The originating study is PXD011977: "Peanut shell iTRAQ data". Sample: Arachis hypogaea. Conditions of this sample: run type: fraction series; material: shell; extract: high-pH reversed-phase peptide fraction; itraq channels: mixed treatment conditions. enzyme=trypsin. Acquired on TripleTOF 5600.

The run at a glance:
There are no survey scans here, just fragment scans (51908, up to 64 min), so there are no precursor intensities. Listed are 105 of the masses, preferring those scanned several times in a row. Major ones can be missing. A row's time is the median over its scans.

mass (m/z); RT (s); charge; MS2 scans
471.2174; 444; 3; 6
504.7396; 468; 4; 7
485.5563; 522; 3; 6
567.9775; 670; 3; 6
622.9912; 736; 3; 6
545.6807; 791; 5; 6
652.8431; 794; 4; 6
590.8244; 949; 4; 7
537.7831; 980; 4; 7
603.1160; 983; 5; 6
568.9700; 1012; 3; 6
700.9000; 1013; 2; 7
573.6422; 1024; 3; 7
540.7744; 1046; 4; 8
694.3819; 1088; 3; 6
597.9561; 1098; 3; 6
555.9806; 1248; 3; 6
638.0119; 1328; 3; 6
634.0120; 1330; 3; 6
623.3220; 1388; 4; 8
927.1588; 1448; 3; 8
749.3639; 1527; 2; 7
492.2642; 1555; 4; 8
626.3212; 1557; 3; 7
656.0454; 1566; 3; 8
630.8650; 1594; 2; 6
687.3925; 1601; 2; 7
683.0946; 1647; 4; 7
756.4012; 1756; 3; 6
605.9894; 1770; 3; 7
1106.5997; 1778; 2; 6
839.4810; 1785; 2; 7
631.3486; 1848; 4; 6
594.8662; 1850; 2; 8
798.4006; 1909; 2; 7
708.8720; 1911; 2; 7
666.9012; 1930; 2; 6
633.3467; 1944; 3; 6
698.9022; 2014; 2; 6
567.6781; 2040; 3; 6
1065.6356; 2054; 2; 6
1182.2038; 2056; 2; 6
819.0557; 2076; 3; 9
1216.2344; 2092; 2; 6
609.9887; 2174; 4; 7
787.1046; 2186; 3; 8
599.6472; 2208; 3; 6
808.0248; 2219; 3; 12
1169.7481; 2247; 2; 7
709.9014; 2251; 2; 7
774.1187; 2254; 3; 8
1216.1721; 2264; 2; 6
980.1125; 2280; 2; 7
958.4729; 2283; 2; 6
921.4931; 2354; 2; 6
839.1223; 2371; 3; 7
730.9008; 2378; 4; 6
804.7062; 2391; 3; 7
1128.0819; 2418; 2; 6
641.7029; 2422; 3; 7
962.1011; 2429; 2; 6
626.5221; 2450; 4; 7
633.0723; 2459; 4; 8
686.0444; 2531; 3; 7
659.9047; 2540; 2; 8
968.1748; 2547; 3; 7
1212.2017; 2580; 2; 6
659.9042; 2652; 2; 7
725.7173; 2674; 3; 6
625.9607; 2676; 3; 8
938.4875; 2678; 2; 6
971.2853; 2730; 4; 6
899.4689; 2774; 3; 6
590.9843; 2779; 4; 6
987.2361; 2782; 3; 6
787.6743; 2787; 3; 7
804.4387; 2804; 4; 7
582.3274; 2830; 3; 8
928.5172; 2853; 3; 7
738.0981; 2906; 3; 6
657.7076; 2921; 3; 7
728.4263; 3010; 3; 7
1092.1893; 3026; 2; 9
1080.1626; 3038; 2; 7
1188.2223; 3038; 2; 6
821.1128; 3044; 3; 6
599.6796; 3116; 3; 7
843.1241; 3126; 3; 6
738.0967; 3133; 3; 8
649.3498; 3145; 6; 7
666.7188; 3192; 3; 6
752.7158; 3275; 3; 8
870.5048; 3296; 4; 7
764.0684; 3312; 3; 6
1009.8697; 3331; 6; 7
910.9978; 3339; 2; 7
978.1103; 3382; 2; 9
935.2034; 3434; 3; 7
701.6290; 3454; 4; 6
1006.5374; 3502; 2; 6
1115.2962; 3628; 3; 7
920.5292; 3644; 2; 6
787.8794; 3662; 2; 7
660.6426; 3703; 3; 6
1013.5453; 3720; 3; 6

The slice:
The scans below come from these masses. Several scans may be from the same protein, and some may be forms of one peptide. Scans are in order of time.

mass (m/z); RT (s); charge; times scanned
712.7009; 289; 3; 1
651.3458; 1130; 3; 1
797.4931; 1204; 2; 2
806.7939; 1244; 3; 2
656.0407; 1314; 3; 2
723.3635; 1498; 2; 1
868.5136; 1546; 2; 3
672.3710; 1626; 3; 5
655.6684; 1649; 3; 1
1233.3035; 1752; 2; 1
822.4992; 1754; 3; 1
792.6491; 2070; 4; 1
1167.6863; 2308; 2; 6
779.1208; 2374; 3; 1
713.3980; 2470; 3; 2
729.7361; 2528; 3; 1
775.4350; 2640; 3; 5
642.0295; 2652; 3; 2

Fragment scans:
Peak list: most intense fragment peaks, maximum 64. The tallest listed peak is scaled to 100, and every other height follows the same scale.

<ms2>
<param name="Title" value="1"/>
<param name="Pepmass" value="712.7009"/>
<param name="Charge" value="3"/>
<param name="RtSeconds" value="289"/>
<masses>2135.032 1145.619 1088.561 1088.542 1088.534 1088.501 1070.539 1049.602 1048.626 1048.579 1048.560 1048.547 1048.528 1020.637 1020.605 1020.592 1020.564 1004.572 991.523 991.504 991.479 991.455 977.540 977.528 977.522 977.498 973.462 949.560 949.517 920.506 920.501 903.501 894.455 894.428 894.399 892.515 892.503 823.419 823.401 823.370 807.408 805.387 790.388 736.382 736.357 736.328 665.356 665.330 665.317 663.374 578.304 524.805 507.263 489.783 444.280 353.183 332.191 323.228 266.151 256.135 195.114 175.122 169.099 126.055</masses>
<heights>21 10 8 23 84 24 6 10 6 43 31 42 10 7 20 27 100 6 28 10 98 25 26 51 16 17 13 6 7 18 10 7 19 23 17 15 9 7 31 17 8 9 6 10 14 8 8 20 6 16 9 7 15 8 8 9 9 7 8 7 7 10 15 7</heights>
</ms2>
Sequences that fit:
1) [iTRAQ8plex]-RSDSGLGAPPASASASASSR, probability 99%
Protein: RNA helicase (Ahy_A08g038947, A0A445BUS5)
Assigned peaks:
991.479 y11
1088.534 y12
977.528 b7
823.401 y9
1048.560 b8
894.428 y10
665.330 y15²⁺
894.455 b17²⁺
920.506 b6
663.374 b3
892.515 a6
736.357 y8
973.462 y11-H2O
175.122 y1
1145.619 b9
736.382 b13²⁺
805.387 y9-H2O
332.191 b3²⁺
353.183 int(PPAS)
266.151 int(APP)
903.501 b6-NH3
195.114 int(PP)
790.388 b5-NH3
1070.539 y12-H2O
665.317 y7

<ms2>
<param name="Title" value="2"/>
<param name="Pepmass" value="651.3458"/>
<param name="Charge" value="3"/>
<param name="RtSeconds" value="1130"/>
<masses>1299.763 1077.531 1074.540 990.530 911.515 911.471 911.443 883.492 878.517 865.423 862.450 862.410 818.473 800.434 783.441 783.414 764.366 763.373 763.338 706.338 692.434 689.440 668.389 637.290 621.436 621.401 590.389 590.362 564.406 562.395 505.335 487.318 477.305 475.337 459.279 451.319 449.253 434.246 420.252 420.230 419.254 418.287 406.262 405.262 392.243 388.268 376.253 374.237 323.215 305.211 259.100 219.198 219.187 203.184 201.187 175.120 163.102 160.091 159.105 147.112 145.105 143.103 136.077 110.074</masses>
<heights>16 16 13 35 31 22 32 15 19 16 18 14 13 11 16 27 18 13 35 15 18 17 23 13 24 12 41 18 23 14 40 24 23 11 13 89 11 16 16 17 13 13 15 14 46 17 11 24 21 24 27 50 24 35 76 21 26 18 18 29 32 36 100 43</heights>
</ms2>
Sequences that fit:
1) [iTRAQ8plex]-SIYDQYGEAGLK[iTRAQ8plex], probability 99%
Protein: Chaperone protein DnaJ (Ahy_A10g050306, A0A445B914)
Assigned peaks:
136.077 imm(Y)
451.319 y1
392.243 b1
505.335 b2
783.414 b4
305.211 whole tag
621.436 y3
487.318 b2-H2O
564.406 y2
668.389 b3
911.471 b5
878.517 y6
1074.540 b6

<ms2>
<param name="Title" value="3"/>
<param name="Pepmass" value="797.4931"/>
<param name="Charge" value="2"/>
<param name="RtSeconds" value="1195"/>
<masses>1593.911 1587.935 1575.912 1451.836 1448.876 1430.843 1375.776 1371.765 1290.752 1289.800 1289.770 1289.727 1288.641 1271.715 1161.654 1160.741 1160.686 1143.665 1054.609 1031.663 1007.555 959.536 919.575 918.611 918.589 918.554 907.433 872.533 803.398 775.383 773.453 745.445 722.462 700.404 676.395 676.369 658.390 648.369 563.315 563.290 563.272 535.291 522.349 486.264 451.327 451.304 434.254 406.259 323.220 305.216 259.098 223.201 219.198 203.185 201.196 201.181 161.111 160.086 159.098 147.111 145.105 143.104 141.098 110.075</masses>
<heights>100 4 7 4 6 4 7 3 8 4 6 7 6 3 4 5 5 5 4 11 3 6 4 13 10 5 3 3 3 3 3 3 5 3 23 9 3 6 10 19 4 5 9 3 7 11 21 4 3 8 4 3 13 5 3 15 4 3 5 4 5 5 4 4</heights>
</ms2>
Sequences that fit:
1) [iTRAQ8plex]-EELPVSLAK[iTRAQ8plex], probability 99%
Protein: Probable 6-phosphogluconolactonase (Ahy_B09g098674, A0A444XRV6)
Assigned peaks:
434.254 b1
563.290 b2
1031.663 y7
918.589 y6
676.369 b3
522.349 y2
451.327 y1
959.536 b6
722.462 y4
1160.741 y8
1143.665 b8
406.259 a1
1054.609 b7-H2O

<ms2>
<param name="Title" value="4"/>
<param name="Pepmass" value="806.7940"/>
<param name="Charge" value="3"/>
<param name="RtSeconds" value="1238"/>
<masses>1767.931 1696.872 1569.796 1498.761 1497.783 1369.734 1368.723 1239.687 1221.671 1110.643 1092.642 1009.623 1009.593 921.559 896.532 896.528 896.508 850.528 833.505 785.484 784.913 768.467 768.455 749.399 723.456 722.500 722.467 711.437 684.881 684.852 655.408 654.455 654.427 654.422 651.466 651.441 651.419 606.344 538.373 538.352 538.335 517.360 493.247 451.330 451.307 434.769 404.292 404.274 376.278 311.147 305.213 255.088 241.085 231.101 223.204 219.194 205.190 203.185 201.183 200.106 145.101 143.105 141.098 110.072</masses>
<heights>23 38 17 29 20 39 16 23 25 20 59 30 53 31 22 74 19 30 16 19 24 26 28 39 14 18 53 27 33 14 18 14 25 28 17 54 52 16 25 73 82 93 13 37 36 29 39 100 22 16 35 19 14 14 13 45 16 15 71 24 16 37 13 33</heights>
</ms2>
Sequences that fit:
1) [iTRAQ8plex]-VLHGGQLTEEEAQALSK[iTRAQ8plex], probability 99%
Protein: DUF4057 domain-containing protein (Ahy_A10g050278, A0A445B915)
Assigned peaks:
404.274 b1
517.360 b2
896.528 b6
538.352 y2
1092.642 b8-H2O
651.441 y3
722.467 y4
749.399 b11²⁺
1696.872 b13
305.213 whole tag
110.072 imm(H)
684.881 b10²⁺
921.559 y6
1009.623 b7
850.528 y5
654.422 b3
711.437 b4
768.467 b5
1221.671 b9-H2O
784.913 b12²⁺
1239.687 b9
1767.931 b14
1110.643 b8
1497.783 b11
1368.723 b10
833.505 y5-NH3

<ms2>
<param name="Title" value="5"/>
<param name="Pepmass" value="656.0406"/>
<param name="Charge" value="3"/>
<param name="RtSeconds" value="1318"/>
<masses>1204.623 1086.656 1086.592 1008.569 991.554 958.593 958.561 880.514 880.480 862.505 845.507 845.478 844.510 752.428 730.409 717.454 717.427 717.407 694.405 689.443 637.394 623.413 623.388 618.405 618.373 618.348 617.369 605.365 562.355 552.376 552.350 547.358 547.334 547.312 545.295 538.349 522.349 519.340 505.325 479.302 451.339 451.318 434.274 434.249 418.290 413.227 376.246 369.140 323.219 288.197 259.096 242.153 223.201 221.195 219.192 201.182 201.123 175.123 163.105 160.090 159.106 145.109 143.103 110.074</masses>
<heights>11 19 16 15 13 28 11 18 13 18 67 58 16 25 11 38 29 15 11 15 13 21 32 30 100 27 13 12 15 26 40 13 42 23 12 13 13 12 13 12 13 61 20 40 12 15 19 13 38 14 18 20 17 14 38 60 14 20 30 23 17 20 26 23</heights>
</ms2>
Sequences that fit:
1) [iTRAQ8plex]-ELAVQIQQEATK[iTRAQ8plex], probability 99%
Protein: RNA helicase (Ahy_A08g038947, A0A445BUS5)
Assigned peaks:
618.373 b3
845.507 b5
451.318 y1
547.334 b2
434.249 b1
717.454 b4
958.593 b6
552.376 y2
623.413 y3
1086.656 b7
880.514 y5
862.505 y5-H2O
1008.569 y6
991.554 y6-NH3
519.340 a2

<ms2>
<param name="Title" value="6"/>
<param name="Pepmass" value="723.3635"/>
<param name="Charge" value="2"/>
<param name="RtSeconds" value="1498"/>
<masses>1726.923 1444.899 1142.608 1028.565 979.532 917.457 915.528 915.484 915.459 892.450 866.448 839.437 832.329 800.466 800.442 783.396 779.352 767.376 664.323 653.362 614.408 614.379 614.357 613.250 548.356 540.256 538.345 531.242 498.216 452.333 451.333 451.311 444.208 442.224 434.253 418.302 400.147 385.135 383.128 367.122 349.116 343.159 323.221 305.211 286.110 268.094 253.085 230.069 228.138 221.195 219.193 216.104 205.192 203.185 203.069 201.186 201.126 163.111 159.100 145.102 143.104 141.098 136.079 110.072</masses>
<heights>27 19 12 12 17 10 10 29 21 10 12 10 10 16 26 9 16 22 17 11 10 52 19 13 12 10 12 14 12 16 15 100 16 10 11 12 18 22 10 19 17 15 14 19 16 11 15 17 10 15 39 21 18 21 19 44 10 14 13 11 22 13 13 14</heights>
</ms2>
Sequences that fit:
1) [Acetyl]-M[Oxidation]EVNNWYK[iTRAQ8plex], probability 95%
Protein: Acyl-CoA-binding domain-containing protein (Ahy_B09g098559, A0A444XRI9)
Assigned peaks:
451.311 y1
614.379 y2
305.211 whole tag
400.147 b3-H2O
800.466 y3
1028.565 y5
832.329 b6

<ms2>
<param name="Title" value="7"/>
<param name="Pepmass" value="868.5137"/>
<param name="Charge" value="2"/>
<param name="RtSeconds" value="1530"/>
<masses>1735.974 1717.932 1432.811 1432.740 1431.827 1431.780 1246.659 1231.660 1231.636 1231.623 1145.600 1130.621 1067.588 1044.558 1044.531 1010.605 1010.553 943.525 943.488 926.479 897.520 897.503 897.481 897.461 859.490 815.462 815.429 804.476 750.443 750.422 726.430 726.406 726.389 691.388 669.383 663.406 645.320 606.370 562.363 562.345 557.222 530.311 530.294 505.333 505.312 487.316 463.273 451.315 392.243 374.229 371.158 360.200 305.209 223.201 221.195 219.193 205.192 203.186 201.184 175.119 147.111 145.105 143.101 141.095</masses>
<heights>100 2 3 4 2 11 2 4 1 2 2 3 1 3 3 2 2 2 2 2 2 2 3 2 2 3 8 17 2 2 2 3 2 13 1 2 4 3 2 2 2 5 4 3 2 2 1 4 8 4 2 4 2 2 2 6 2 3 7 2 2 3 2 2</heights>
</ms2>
Sequences that fit:
1) [iTRAQ8plex]-SITGSFIGSMK[iTRAQ8plex], probability 90%
Protein: Putative cinnamyl alcohol dehydrogenase (Ahy_B09g099967, A0A444XVB0)
Assigned peaks:
1735.974 p
392.243 b1
451.315 y1
1231.660 y9
606.370 b3
505.333 b2
726.406 y4
1130.621 y8
750.422 b5
897.503 b6
305.209 whole tag
487.316 b2-H2O
663.406 b4
859.490 p-H2O²⁺
1067.588 b8
669.383 y3

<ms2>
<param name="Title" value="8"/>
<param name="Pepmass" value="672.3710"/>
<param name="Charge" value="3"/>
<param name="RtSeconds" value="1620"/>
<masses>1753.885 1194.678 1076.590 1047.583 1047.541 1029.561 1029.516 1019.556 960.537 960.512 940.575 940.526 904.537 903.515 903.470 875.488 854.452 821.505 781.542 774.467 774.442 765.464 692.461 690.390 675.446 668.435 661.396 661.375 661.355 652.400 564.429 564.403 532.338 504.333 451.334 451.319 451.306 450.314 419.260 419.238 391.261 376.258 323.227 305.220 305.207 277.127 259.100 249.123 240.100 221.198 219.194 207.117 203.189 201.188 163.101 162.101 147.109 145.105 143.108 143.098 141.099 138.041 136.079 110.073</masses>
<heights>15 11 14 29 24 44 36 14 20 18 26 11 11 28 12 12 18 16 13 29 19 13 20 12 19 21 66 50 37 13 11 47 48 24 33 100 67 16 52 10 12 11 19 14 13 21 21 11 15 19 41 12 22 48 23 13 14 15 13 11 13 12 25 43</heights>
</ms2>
Sequences that fit:
1) [iTRAQ8plex]-NIELEGSFEQIK[iTRAQ8plex], probability 99%
Protein: C3H1-type domain-containing protein (Ahy_A06g026645, A0A445CL62)
Assigned peaks:
451.319 y1
419.260 b1
661.375 b3
532.338 b2
564.403 y2
1029.561 b7-H2O
774.467 b4
1047.583 b7
903.515 b5
960.537 b6
692.461 y3
675.446 y3-NH3
821.505 y4
391.261 a1

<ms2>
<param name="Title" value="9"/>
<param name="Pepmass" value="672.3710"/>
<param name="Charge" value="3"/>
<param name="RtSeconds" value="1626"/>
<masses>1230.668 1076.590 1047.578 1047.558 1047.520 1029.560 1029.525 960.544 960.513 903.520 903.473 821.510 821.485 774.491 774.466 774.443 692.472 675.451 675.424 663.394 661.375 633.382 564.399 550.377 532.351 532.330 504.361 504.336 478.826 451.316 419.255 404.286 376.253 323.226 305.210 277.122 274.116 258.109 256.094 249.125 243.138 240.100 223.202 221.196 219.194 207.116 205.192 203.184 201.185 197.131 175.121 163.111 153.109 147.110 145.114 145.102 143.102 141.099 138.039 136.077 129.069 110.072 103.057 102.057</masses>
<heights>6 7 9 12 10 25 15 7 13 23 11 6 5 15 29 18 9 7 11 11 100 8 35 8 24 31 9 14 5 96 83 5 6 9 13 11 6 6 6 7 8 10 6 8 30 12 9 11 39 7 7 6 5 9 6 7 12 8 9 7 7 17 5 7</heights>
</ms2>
The same precursor as scan 8 and at about the same time. The peaks in common include that scan's b3, b4, b5, b6, y1, y2, y3 and y4.
Sequences that fit:
1) [iTRAQ8plex]-NIELEGSFEQIK[iTRAQ8plex], probability 99%
Protein: C3H1-type domain-containing protein (Ahy_A06g026645, A0A445CL62)
Assigned peaks:
661.375 b3
451.316 y1
419.255 b1
564.399 y2
532.330 b2
774.466 b4
1029.560 b7-H2O
903.520 b5
504.336 a2
305.210 whole tag
1047.558 b7
675.424 y3-NH3
240.100 int(EQ-H2O)
692.472 y3
633.382 a3
960.544 b6
821.510 y4
258.109 int(EQ)

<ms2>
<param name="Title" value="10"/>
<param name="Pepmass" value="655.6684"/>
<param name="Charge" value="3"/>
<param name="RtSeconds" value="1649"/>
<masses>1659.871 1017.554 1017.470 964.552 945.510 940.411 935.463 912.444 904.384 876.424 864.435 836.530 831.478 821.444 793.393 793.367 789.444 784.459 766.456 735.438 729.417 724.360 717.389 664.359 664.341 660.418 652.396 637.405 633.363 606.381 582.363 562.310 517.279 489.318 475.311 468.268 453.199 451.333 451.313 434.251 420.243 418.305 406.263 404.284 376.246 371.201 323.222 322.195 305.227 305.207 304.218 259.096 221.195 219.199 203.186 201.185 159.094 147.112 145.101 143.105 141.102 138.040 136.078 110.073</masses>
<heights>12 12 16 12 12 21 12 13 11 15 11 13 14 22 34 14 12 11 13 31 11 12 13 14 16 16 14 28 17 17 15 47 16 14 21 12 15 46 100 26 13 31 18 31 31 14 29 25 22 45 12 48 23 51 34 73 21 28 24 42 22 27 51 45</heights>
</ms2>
Sequences that fit:
1) [iTRAQ8plex]-ETEEM[Oxidation]LQFWK[iTRAQ8plex], probability 99%
Protein: Putative cinnamyl alcohol dehydrogenase (Ahy_B09g099967, A0A444XVB0)
Assigned peaks:
451.313 y1
305.207 whole tag
793.393 b4
637.405 y2
434.251 b1
159.094 imm(W)
940.411 b5
406.263 a1
664.341 b3
517.279 b2-H2O
876.424 b5-CH4SO
784.459 y3

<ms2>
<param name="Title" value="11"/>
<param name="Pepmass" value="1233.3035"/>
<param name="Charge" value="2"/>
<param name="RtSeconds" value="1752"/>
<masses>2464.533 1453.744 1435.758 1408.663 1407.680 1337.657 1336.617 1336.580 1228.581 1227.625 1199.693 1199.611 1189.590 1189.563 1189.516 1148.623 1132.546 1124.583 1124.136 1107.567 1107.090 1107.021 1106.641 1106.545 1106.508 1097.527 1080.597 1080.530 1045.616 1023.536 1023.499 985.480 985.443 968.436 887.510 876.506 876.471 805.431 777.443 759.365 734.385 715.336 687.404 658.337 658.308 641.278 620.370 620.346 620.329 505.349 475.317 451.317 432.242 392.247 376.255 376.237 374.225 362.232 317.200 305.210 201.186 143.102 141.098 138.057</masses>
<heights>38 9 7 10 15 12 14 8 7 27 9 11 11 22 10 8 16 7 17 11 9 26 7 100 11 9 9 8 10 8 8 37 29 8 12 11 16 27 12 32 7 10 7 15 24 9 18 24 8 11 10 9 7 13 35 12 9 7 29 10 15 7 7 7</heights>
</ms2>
Sequences that fit: none found

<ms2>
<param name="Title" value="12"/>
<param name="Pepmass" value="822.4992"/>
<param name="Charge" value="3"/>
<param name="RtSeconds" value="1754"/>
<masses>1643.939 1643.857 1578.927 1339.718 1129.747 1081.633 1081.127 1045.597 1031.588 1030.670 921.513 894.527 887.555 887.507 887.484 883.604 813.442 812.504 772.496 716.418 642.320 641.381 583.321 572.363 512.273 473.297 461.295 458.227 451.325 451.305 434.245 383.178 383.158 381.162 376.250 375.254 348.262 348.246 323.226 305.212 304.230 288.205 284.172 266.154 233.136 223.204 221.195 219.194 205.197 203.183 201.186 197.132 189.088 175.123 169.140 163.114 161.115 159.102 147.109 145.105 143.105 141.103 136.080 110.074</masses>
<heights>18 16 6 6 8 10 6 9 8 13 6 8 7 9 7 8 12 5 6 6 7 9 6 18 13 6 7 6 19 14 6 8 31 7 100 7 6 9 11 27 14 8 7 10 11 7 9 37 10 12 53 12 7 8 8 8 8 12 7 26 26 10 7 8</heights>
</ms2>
Sequences that fit:
1) [iTRAQ8plex]-APVSLDFNTSVFK[iTRAQ8plex]K[iTRAQ8plex], probability 99%
Protein: Ketol-acid reductoisomerase, chloroplastic (Ahy_A08g039902, A0A445BXM8)
Assigned peaks:
376.250 b1
451.325 y1
572.363 b3
1030.670 y3
348.246 a1
1045.597 y13²⁺
887.507 b6
641.381 b4-H2O
1129.747 y4
883.604 y2
473.297 b2
772.496 b5
1578.927 y8

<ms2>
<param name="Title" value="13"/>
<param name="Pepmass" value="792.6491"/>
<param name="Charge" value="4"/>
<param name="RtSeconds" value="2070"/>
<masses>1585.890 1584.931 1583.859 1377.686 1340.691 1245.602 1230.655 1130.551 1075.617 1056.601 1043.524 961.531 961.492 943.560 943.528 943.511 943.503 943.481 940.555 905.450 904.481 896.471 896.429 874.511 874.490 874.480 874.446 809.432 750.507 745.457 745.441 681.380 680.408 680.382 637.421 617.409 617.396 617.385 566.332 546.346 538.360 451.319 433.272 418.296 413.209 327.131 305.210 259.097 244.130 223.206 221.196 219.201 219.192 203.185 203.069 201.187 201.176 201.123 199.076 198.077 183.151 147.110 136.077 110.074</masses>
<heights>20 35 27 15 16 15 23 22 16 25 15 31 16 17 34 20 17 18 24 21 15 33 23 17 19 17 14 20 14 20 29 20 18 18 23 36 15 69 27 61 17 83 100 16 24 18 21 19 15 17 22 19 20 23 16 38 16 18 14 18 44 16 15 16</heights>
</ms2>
Sequences that fit:
1) [iTRAQ8plex]-QLAQESLSSFPLSDDDSFSENDK[iTRAQ8plex], probability 99%
Protein: UDP-glucose:glycoprotein glucosyltransferase (Ahy_A10g050686, A0A445BA60)
Assigned peaks:
433.272 b1
451.319 y1
546.346 b2
896.471 y5
961.531 b6
1056.601 b7-H2O
1230.655 b9-H2O
1130.551 y7
809.432 y4
943.511 b6-H2O
745.457 b4
874.490 b5
680.382 y3
1043.524 y6
617.396 b3
1245.602 y8

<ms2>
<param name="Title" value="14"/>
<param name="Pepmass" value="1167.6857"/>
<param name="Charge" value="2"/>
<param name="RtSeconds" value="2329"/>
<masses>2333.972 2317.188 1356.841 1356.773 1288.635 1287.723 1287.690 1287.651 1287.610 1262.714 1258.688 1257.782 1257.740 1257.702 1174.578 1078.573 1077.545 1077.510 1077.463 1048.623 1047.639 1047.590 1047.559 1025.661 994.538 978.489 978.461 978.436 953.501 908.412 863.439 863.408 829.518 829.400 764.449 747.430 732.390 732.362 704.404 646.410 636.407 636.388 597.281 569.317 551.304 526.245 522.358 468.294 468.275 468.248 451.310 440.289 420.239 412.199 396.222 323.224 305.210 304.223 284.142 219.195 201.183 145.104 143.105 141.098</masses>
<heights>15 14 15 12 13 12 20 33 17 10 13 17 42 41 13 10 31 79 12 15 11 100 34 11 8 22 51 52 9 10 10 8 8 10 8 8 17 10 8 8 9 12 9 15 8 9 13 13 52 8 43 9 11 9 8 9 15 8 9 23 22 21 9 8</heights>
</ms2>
Sequences that fit:
1) [iTRAQ8plex]-DLISNFLSDPVHGAIK[iTRAQ8plex], probability 90%
Protein: Ketol-acid reductoisomerase, chloroplastic (Ahy_A08g039902, A0A445BXM8)
Assigned peaks:
451.310 y1
305.210 whole tag
420.239 b1
1025.661 y7
646.410 b3
994.538 b6
829.518 y5

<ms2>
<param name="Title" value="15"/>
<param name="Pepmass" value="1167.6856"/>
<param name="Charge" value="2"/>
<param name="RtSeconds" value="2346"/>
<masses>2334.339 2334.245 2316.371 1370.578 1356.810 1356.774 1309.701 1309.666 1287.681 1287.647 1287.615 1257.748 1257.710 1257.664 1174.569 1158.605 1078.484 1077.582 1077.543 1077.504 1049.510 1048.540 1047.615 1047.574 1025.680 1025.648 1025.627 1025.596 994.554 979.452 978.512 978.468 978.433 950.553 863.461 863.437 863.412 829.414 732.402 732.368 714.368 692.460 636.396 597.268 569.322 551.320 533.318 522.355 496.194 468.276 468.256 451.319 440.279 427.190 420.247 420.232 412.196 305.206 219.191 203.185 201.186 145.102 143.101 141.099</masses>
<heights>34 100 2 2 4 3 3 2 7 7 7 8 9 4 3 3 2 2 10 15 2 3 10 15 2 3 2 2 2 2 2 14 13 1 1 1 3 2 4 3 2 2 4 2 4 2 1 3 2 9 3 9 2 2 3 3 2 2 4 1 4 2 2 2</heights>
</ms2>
Same precursor as scan 14 and at about the same time. Recurring here: that scan's b1, b6, y1 and y7.
Sequences that fit:
1) [iTRAQ8plex]-DLISNFLSDPVHGAIK[iTRAQ8plex], probability 90%
Protein: Ketol-acid reductoisomerase, chloroplastic (Ahy_A08g039902, A0A445BXM8)
Assigned peaks:
2334.339 p
451.319 y1
420.247 b1
1025.648 y7
1309.701 b9
692.460 y4
994.554 b6
533.318 b2

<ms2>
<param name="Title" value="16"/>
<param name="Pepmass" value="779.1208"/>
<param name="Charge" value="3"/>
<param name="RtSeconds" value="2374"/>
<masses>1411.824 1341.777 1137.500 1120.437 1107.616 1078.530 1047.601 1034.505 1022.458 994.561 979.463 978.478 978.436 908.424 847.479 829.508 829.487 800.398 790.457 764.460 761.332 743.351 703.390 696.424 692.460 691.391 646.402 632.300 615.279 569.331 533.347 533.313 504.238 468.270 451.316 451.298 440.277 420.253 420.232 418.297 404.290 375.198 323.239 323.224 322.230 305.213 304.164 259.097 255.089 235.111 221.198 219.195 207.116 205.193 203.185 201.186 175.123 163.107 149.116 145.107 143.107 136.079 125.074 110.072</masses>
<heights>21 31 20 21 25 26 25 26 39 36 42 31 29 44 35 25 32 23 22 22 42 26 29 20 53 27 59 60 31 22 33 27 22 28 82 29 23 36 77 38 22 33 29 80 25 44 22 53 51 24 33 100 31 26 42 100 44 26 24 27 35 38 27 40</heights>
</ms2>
Sequences that fit:
1) [iTRAQ8plex]-DLISNFLSDPVHGAIK[iTRAQ8plex] with an M+1 precursor, probability 99%
Protein: Ketol-acid reductoisomerase, chloroplastic (Ahy_A08g039902, A0A445BXM8)
Assigned peaks:
451.316 y1
420.232 b1
646.402 b3
692.460 y4
305.213 whole tag
110.072 imm(H)
994.561 b6
847.479 b5
375.198 int(NFL)
829.487 b5-H2O
533.313 b2
829.508 y5
1107.616 b7

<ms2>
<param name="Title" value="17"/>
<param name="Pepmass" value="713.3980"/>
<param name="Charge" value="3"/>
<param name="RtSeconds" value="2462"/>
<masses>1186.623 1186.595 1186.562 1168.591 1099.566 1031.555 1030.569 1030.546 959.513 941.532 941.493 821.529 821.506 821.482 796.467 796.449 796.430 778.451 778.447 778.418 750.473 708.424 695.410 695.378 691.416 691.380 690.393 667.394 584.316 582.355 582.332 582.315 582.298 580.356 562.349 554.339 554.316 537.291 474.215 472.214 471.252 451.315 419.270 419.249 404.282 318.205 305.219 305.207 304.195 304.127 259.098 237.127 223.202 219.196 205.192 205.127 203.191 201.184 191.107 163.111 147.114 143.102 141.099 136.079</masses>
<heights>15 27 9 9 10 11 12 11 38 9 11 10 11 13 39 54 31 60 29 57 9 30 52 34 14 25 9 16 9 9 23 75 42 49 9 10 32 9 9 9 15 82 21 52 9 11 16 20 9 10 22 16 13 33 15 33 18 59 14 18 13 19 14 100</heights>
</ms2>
Sequences that fit:
1) [iTRAQ8plex]-NYITYASSLLQEK[iTRAQ8plex], probability 99%
Protein: DNA/RNA-binding protein Alba-like domain-containing protein (Ahy_B04g072291, A0A444ZMX2)
Assigned peaks:
451.315 y1
582.315 b2
796.449 b4
419.249 b1
695.410 b3
580.356 y2
959.513 b5
554.316 a2
708.424 y3
778.447 b4-H2O
1186.595 b8-H2O
691.380 y3-NH3
941.493 b5-H2O
821.506 y4
1030.546 b6
1031.555 b6 M+1
1099.566 b7-H2O
562.349 y2-H2O

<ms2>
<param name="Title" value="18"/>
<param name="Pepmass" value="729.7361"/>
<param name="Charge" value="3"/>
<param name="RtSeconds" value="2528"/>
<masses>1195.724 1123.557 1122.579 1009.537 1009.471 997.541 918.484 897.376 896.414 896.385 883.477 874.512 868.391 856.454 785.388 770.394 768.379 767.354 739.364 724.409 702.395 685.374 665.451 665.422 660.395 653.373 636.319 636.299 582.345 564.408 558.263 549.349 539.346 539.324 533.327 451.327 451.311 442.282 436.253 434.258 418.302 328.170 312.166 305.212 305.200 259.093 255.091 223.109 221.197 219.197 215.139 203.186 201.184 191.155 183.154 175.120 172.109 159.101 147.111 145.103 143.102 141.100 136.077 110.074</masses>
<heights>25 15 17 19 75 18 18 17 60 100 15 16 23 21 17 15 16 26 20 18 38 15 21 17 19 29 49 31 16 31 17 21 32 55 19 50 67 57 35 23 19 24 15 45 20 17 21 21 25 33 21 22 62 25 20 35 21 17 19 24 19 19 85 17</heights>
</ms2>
Sequences that fit:
1) [iTRAQ8plex]-ESDMEILEGTITLK[iTRAQ8plex], probability 99%
Protein: Enoyl reductase (ER) domain-containing protein (Ahy_A02g009938, A0A445EIQ5)
Assigned peaks:
896.385 b5
1009.471 b6
451.311 y1
636.319 b3
305.212 whole tag
564.408 y2
767.354 b4
434.258 b1
665.451 y3
739.364 a4
533.327 y7²⁺
1122.579 b7

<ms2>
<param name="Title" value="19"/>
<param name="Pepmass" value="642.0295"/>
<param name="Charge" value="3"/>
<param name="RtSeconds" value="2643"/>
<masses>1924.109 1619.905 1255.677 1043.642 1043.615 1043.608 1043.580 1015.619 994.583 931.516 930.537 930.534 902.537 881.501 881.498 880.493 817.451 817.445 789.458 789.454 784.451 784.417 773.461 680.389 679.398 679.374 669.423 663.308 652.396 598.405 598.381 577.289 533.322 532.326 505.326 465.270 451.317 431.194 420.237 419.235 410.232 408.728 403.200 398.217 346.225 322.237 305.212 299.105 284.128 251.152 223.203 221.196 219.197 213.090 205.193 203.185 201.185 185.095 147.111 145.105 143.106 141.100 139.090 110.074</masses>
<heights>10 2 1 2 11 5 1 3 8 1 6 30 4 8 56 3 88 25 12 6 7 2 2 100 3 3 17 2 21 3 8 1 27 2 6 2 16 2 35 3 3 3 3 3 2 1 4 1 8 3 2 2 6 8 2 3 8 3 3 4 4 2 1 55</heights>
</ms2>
Sequences that fit:
1) [iTRAQ8plex]-DLFHLLPDAFK[iTRAQ8plex], probability 99%
Protein: Ketol-acid reductoisomerase, chloroplastic (Ahy_A08g039902, A0A445BXM8)
Assigned peaks:
680.389 b3
817.451 b4
420.237 b1
930.534 b5
533.322 b2
652.396 a3
669.423 y3
451.317 y1
1043.615 b6
1924.109 p
994.583 y6
598.381 y2
881.501 y5
784.451 y4
505.326 a2
789.454 a4
902.537 a5
305.212 whole tag
398.217 int(LFH)
1015.619 a6
251.152 int(HL)
431.194 int(PDAF)

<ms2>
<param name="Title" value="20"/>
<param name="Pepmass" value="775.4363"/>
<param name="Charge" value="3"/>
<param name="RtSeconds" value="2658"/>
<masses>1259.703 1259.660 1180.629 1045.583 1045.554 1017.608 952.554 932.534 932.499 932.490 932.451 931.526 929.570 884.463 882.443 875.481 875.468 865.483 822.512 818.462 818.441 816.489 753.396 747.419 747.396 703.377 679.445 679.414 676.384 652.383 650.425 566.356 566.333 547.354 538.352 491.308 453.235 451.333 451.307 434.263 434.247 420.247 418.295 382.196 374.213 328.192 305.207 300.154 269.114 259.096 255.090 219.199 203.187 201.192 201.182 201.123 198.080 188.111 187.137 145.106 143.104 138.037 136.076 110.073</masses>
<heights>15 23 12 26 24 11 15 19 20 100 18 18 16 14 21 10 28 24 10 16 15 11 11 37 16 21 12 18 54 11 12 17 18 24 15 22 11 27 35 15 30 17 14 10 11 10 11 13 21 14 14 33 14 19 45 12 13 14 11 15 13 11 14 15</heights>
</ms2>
Sequences that fit:
1) [iTRAQ8plex]-ELEAAGGLVDLSADLDK[iTRAQ8plex], probability 99%
Protein: Plastid lipid-associated protein/fibrillin conserved domain-containing protein (Ahy_A09g043358, A0A445BI89)
Assigned peaks:
676.384 b3
747.419 b4
1045.583 b8
865.483 y5
1259.660 b10
932.499 b7
566.356 y2
818.462 b5
434.263 b1
300.154 int(ADL)
1180.629 y8
875.481 b6

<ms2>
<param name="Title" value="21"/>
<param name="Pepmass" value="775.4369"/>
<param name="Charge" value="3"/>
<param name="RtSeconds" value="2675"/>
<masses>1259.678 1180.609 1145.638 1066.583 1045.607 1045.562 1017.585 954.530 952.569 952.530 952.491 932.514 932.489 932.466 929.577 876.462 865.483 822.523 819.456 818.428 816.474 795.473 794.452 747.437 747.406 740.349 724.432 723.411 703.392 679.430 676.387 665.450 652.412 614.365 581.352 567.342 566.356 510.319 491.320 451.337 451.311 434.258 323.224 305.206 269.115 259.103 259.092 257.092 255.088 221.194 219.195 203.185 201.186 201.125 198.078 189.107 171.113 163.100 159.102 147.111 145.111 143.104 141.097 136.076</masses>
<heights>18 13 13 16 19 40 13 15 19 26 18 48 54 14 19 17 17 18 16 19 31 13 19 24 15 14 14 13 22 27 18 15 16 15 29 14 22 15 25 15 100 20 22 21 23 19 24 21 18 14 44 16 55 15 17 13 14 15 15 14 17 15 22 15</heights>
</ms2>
The same precursor as scan 20 and at about the same time. The peaks in common include that scan's b1, b3, b4, b7, b8, b10, y2 and y5.
Sequences that fit:
1) [iTRAQ8plex]-ELEAAGGLVDLSADLDK[iTRAQ8plex], probability 99%
Protein: Plastid lipid-associated protein/fibrillin conserved domain-containing protein (Ahy_A09g043358, A0A445BI89)
Assigned peaks:
451.311 y1
932.489 b7
1045.562 b8
679.430 y3
952.530 y6
566.356 y2
434.258 b1
794.452 y4
676.387 b3
1259.678 b10
865.483 y5
747.406 b4
1017.585 a8

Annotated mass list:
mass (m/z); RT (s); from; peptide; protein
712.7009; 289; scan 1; [iTRAQ8plex]-RSDSGLGAPPASASASASSR; RNA helicase (A0A445BUS5)
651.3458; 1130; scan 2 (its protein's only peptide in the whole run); [iTRAQ8plex]-SIYDQYGEAGLK[iTRAQ8plex]; Chaperone protein DnaJ (A0A445B914) (rests on one peptide)
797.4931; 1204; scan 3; [iTRAQ8plex]-EELPVSLAK[iTRAQ8plex]; Probable 6-phosphogluconolactonase (A0A444XRV6)
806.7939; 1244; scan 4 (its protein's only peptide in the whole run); [iTRAQ8plex]-VLHGGQLTEEEAQALSK[iTRAQ8plex]; DUF4057 domain-containing protein (A0A445B915) (rests on one peptide)
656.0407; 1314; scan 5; [iTRAQ8plex]-ELAVQIQQEATK[iTRAQ8plex]; RNA helicase (A0A445BUS5)
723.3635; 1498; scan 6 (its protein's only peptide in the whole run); [Acetyl]-M[Oxidation]EVNNWYK[iTRAQ8plex]; Acyl-CoA-binding domain-containing protein (A0A444XRI9) (rests on one peptide)
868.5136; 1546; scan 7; [iTRAQ8plex]-SITGSFIGSMK[iTRAQ8plex]; Putative cinnamyl alcohol dehydrogenase (A0A444XVB0)
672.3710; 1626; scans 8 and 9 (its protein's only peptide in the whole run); [iTRAQ8plex]-NIELEGSFEQIK[iTRAQ8plex]; C3H1-type domain-containing protein (A0A445CL62) (rests on one peptide)
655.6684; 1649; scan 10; [iTRAQ8plex]-ETEEM[Oxidation]LQFWK[iTRAQ8plex]; Putative cinnamyl alcohol dehydrogenase (A0A444XVB0)
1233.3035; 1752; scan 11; not assigned; -
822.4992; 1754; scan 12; [iTRAQ8plex]-APVSLDFNTSVFK[iTRAQ8plex]K[iTRAQ8plex]; Ketol-acid reductoisomerase, chloroplastic (A0A445BXM8)
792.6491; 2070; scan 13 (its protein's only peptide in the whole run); [iTRAQ8plex]-QLAQESLSSFPLSDDDSFSENDK[iTRAQ8plex]; UDP-glucose:glycoprotein glucosyltransferase (A0A445BA60) (rests on one peptide)
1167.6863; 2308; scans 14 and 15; [iTRAQ8plex]-DLISNFLSDPVHGAIK[iTRAQ8plex]; Ketol-acid reductoisomerase, chloroplastic (A0A445BXM8)
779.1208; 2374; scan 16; [iTRAQ8plex]-DLISNFLSDPVHGAIK[iTRAQ8plex] with an M+1 precursor; Ketol-acid reductoisomerase, chloroplastic (A0A445BXM8)
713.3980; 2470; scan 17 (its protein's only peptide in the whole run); [iTRAQ8plex]-NYITYASSLLQEK[iTRAQ8plex]; DNA/RNA-binding protein Alba-like domain-containing protein (A0A444ZMX2) (rests on one peptide)
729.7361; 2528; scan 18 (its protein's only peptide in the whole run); [iTRAQ8plex]-ESDMEILEGTITLK[iTRAQ8plex]; Enoyl reductase (ER) domain-containing protein (A0A445EIQ5) (rests on one peptide)
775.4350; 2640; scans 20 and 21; [iTRAQ8plex]-ELEAAGGLVDLSADLDK[iTRAQ8plex]; Plastid lipid-associated protein/fibrillin conserved domain-containing protein (A0A445BI89)
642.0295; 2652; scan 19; [iTRAQ8plex]-DLFHLLPDAFK[iTRAQ8plex]; Ketol-acid reductoisomerase, chloroplastic (A0A445BXM8)

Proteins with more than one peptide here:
- Scans 1 and 5: 2 peptides of RNA helicase (Ahy_A08g038947, A0A445BUS5). These scans cover residues 71-90 and 235-246 of its 554 residues.
- Scans 7 and 10: 2 peptides of Putative cinnamyl alcohol dehydrogenase (Ahy_B09g099967, A0A444XVB0). These scans cover residues 294-314 of its 357 residues.
- Scans 12, 14, 15, 16 and 19: 3 peptides of Ketol-acid reductoisomerase, chloroplastic (Ahy_A08g039902, A0A445BXM8). These scans cover residues 79-92, 110-120 and 550-565 of its 593 residues.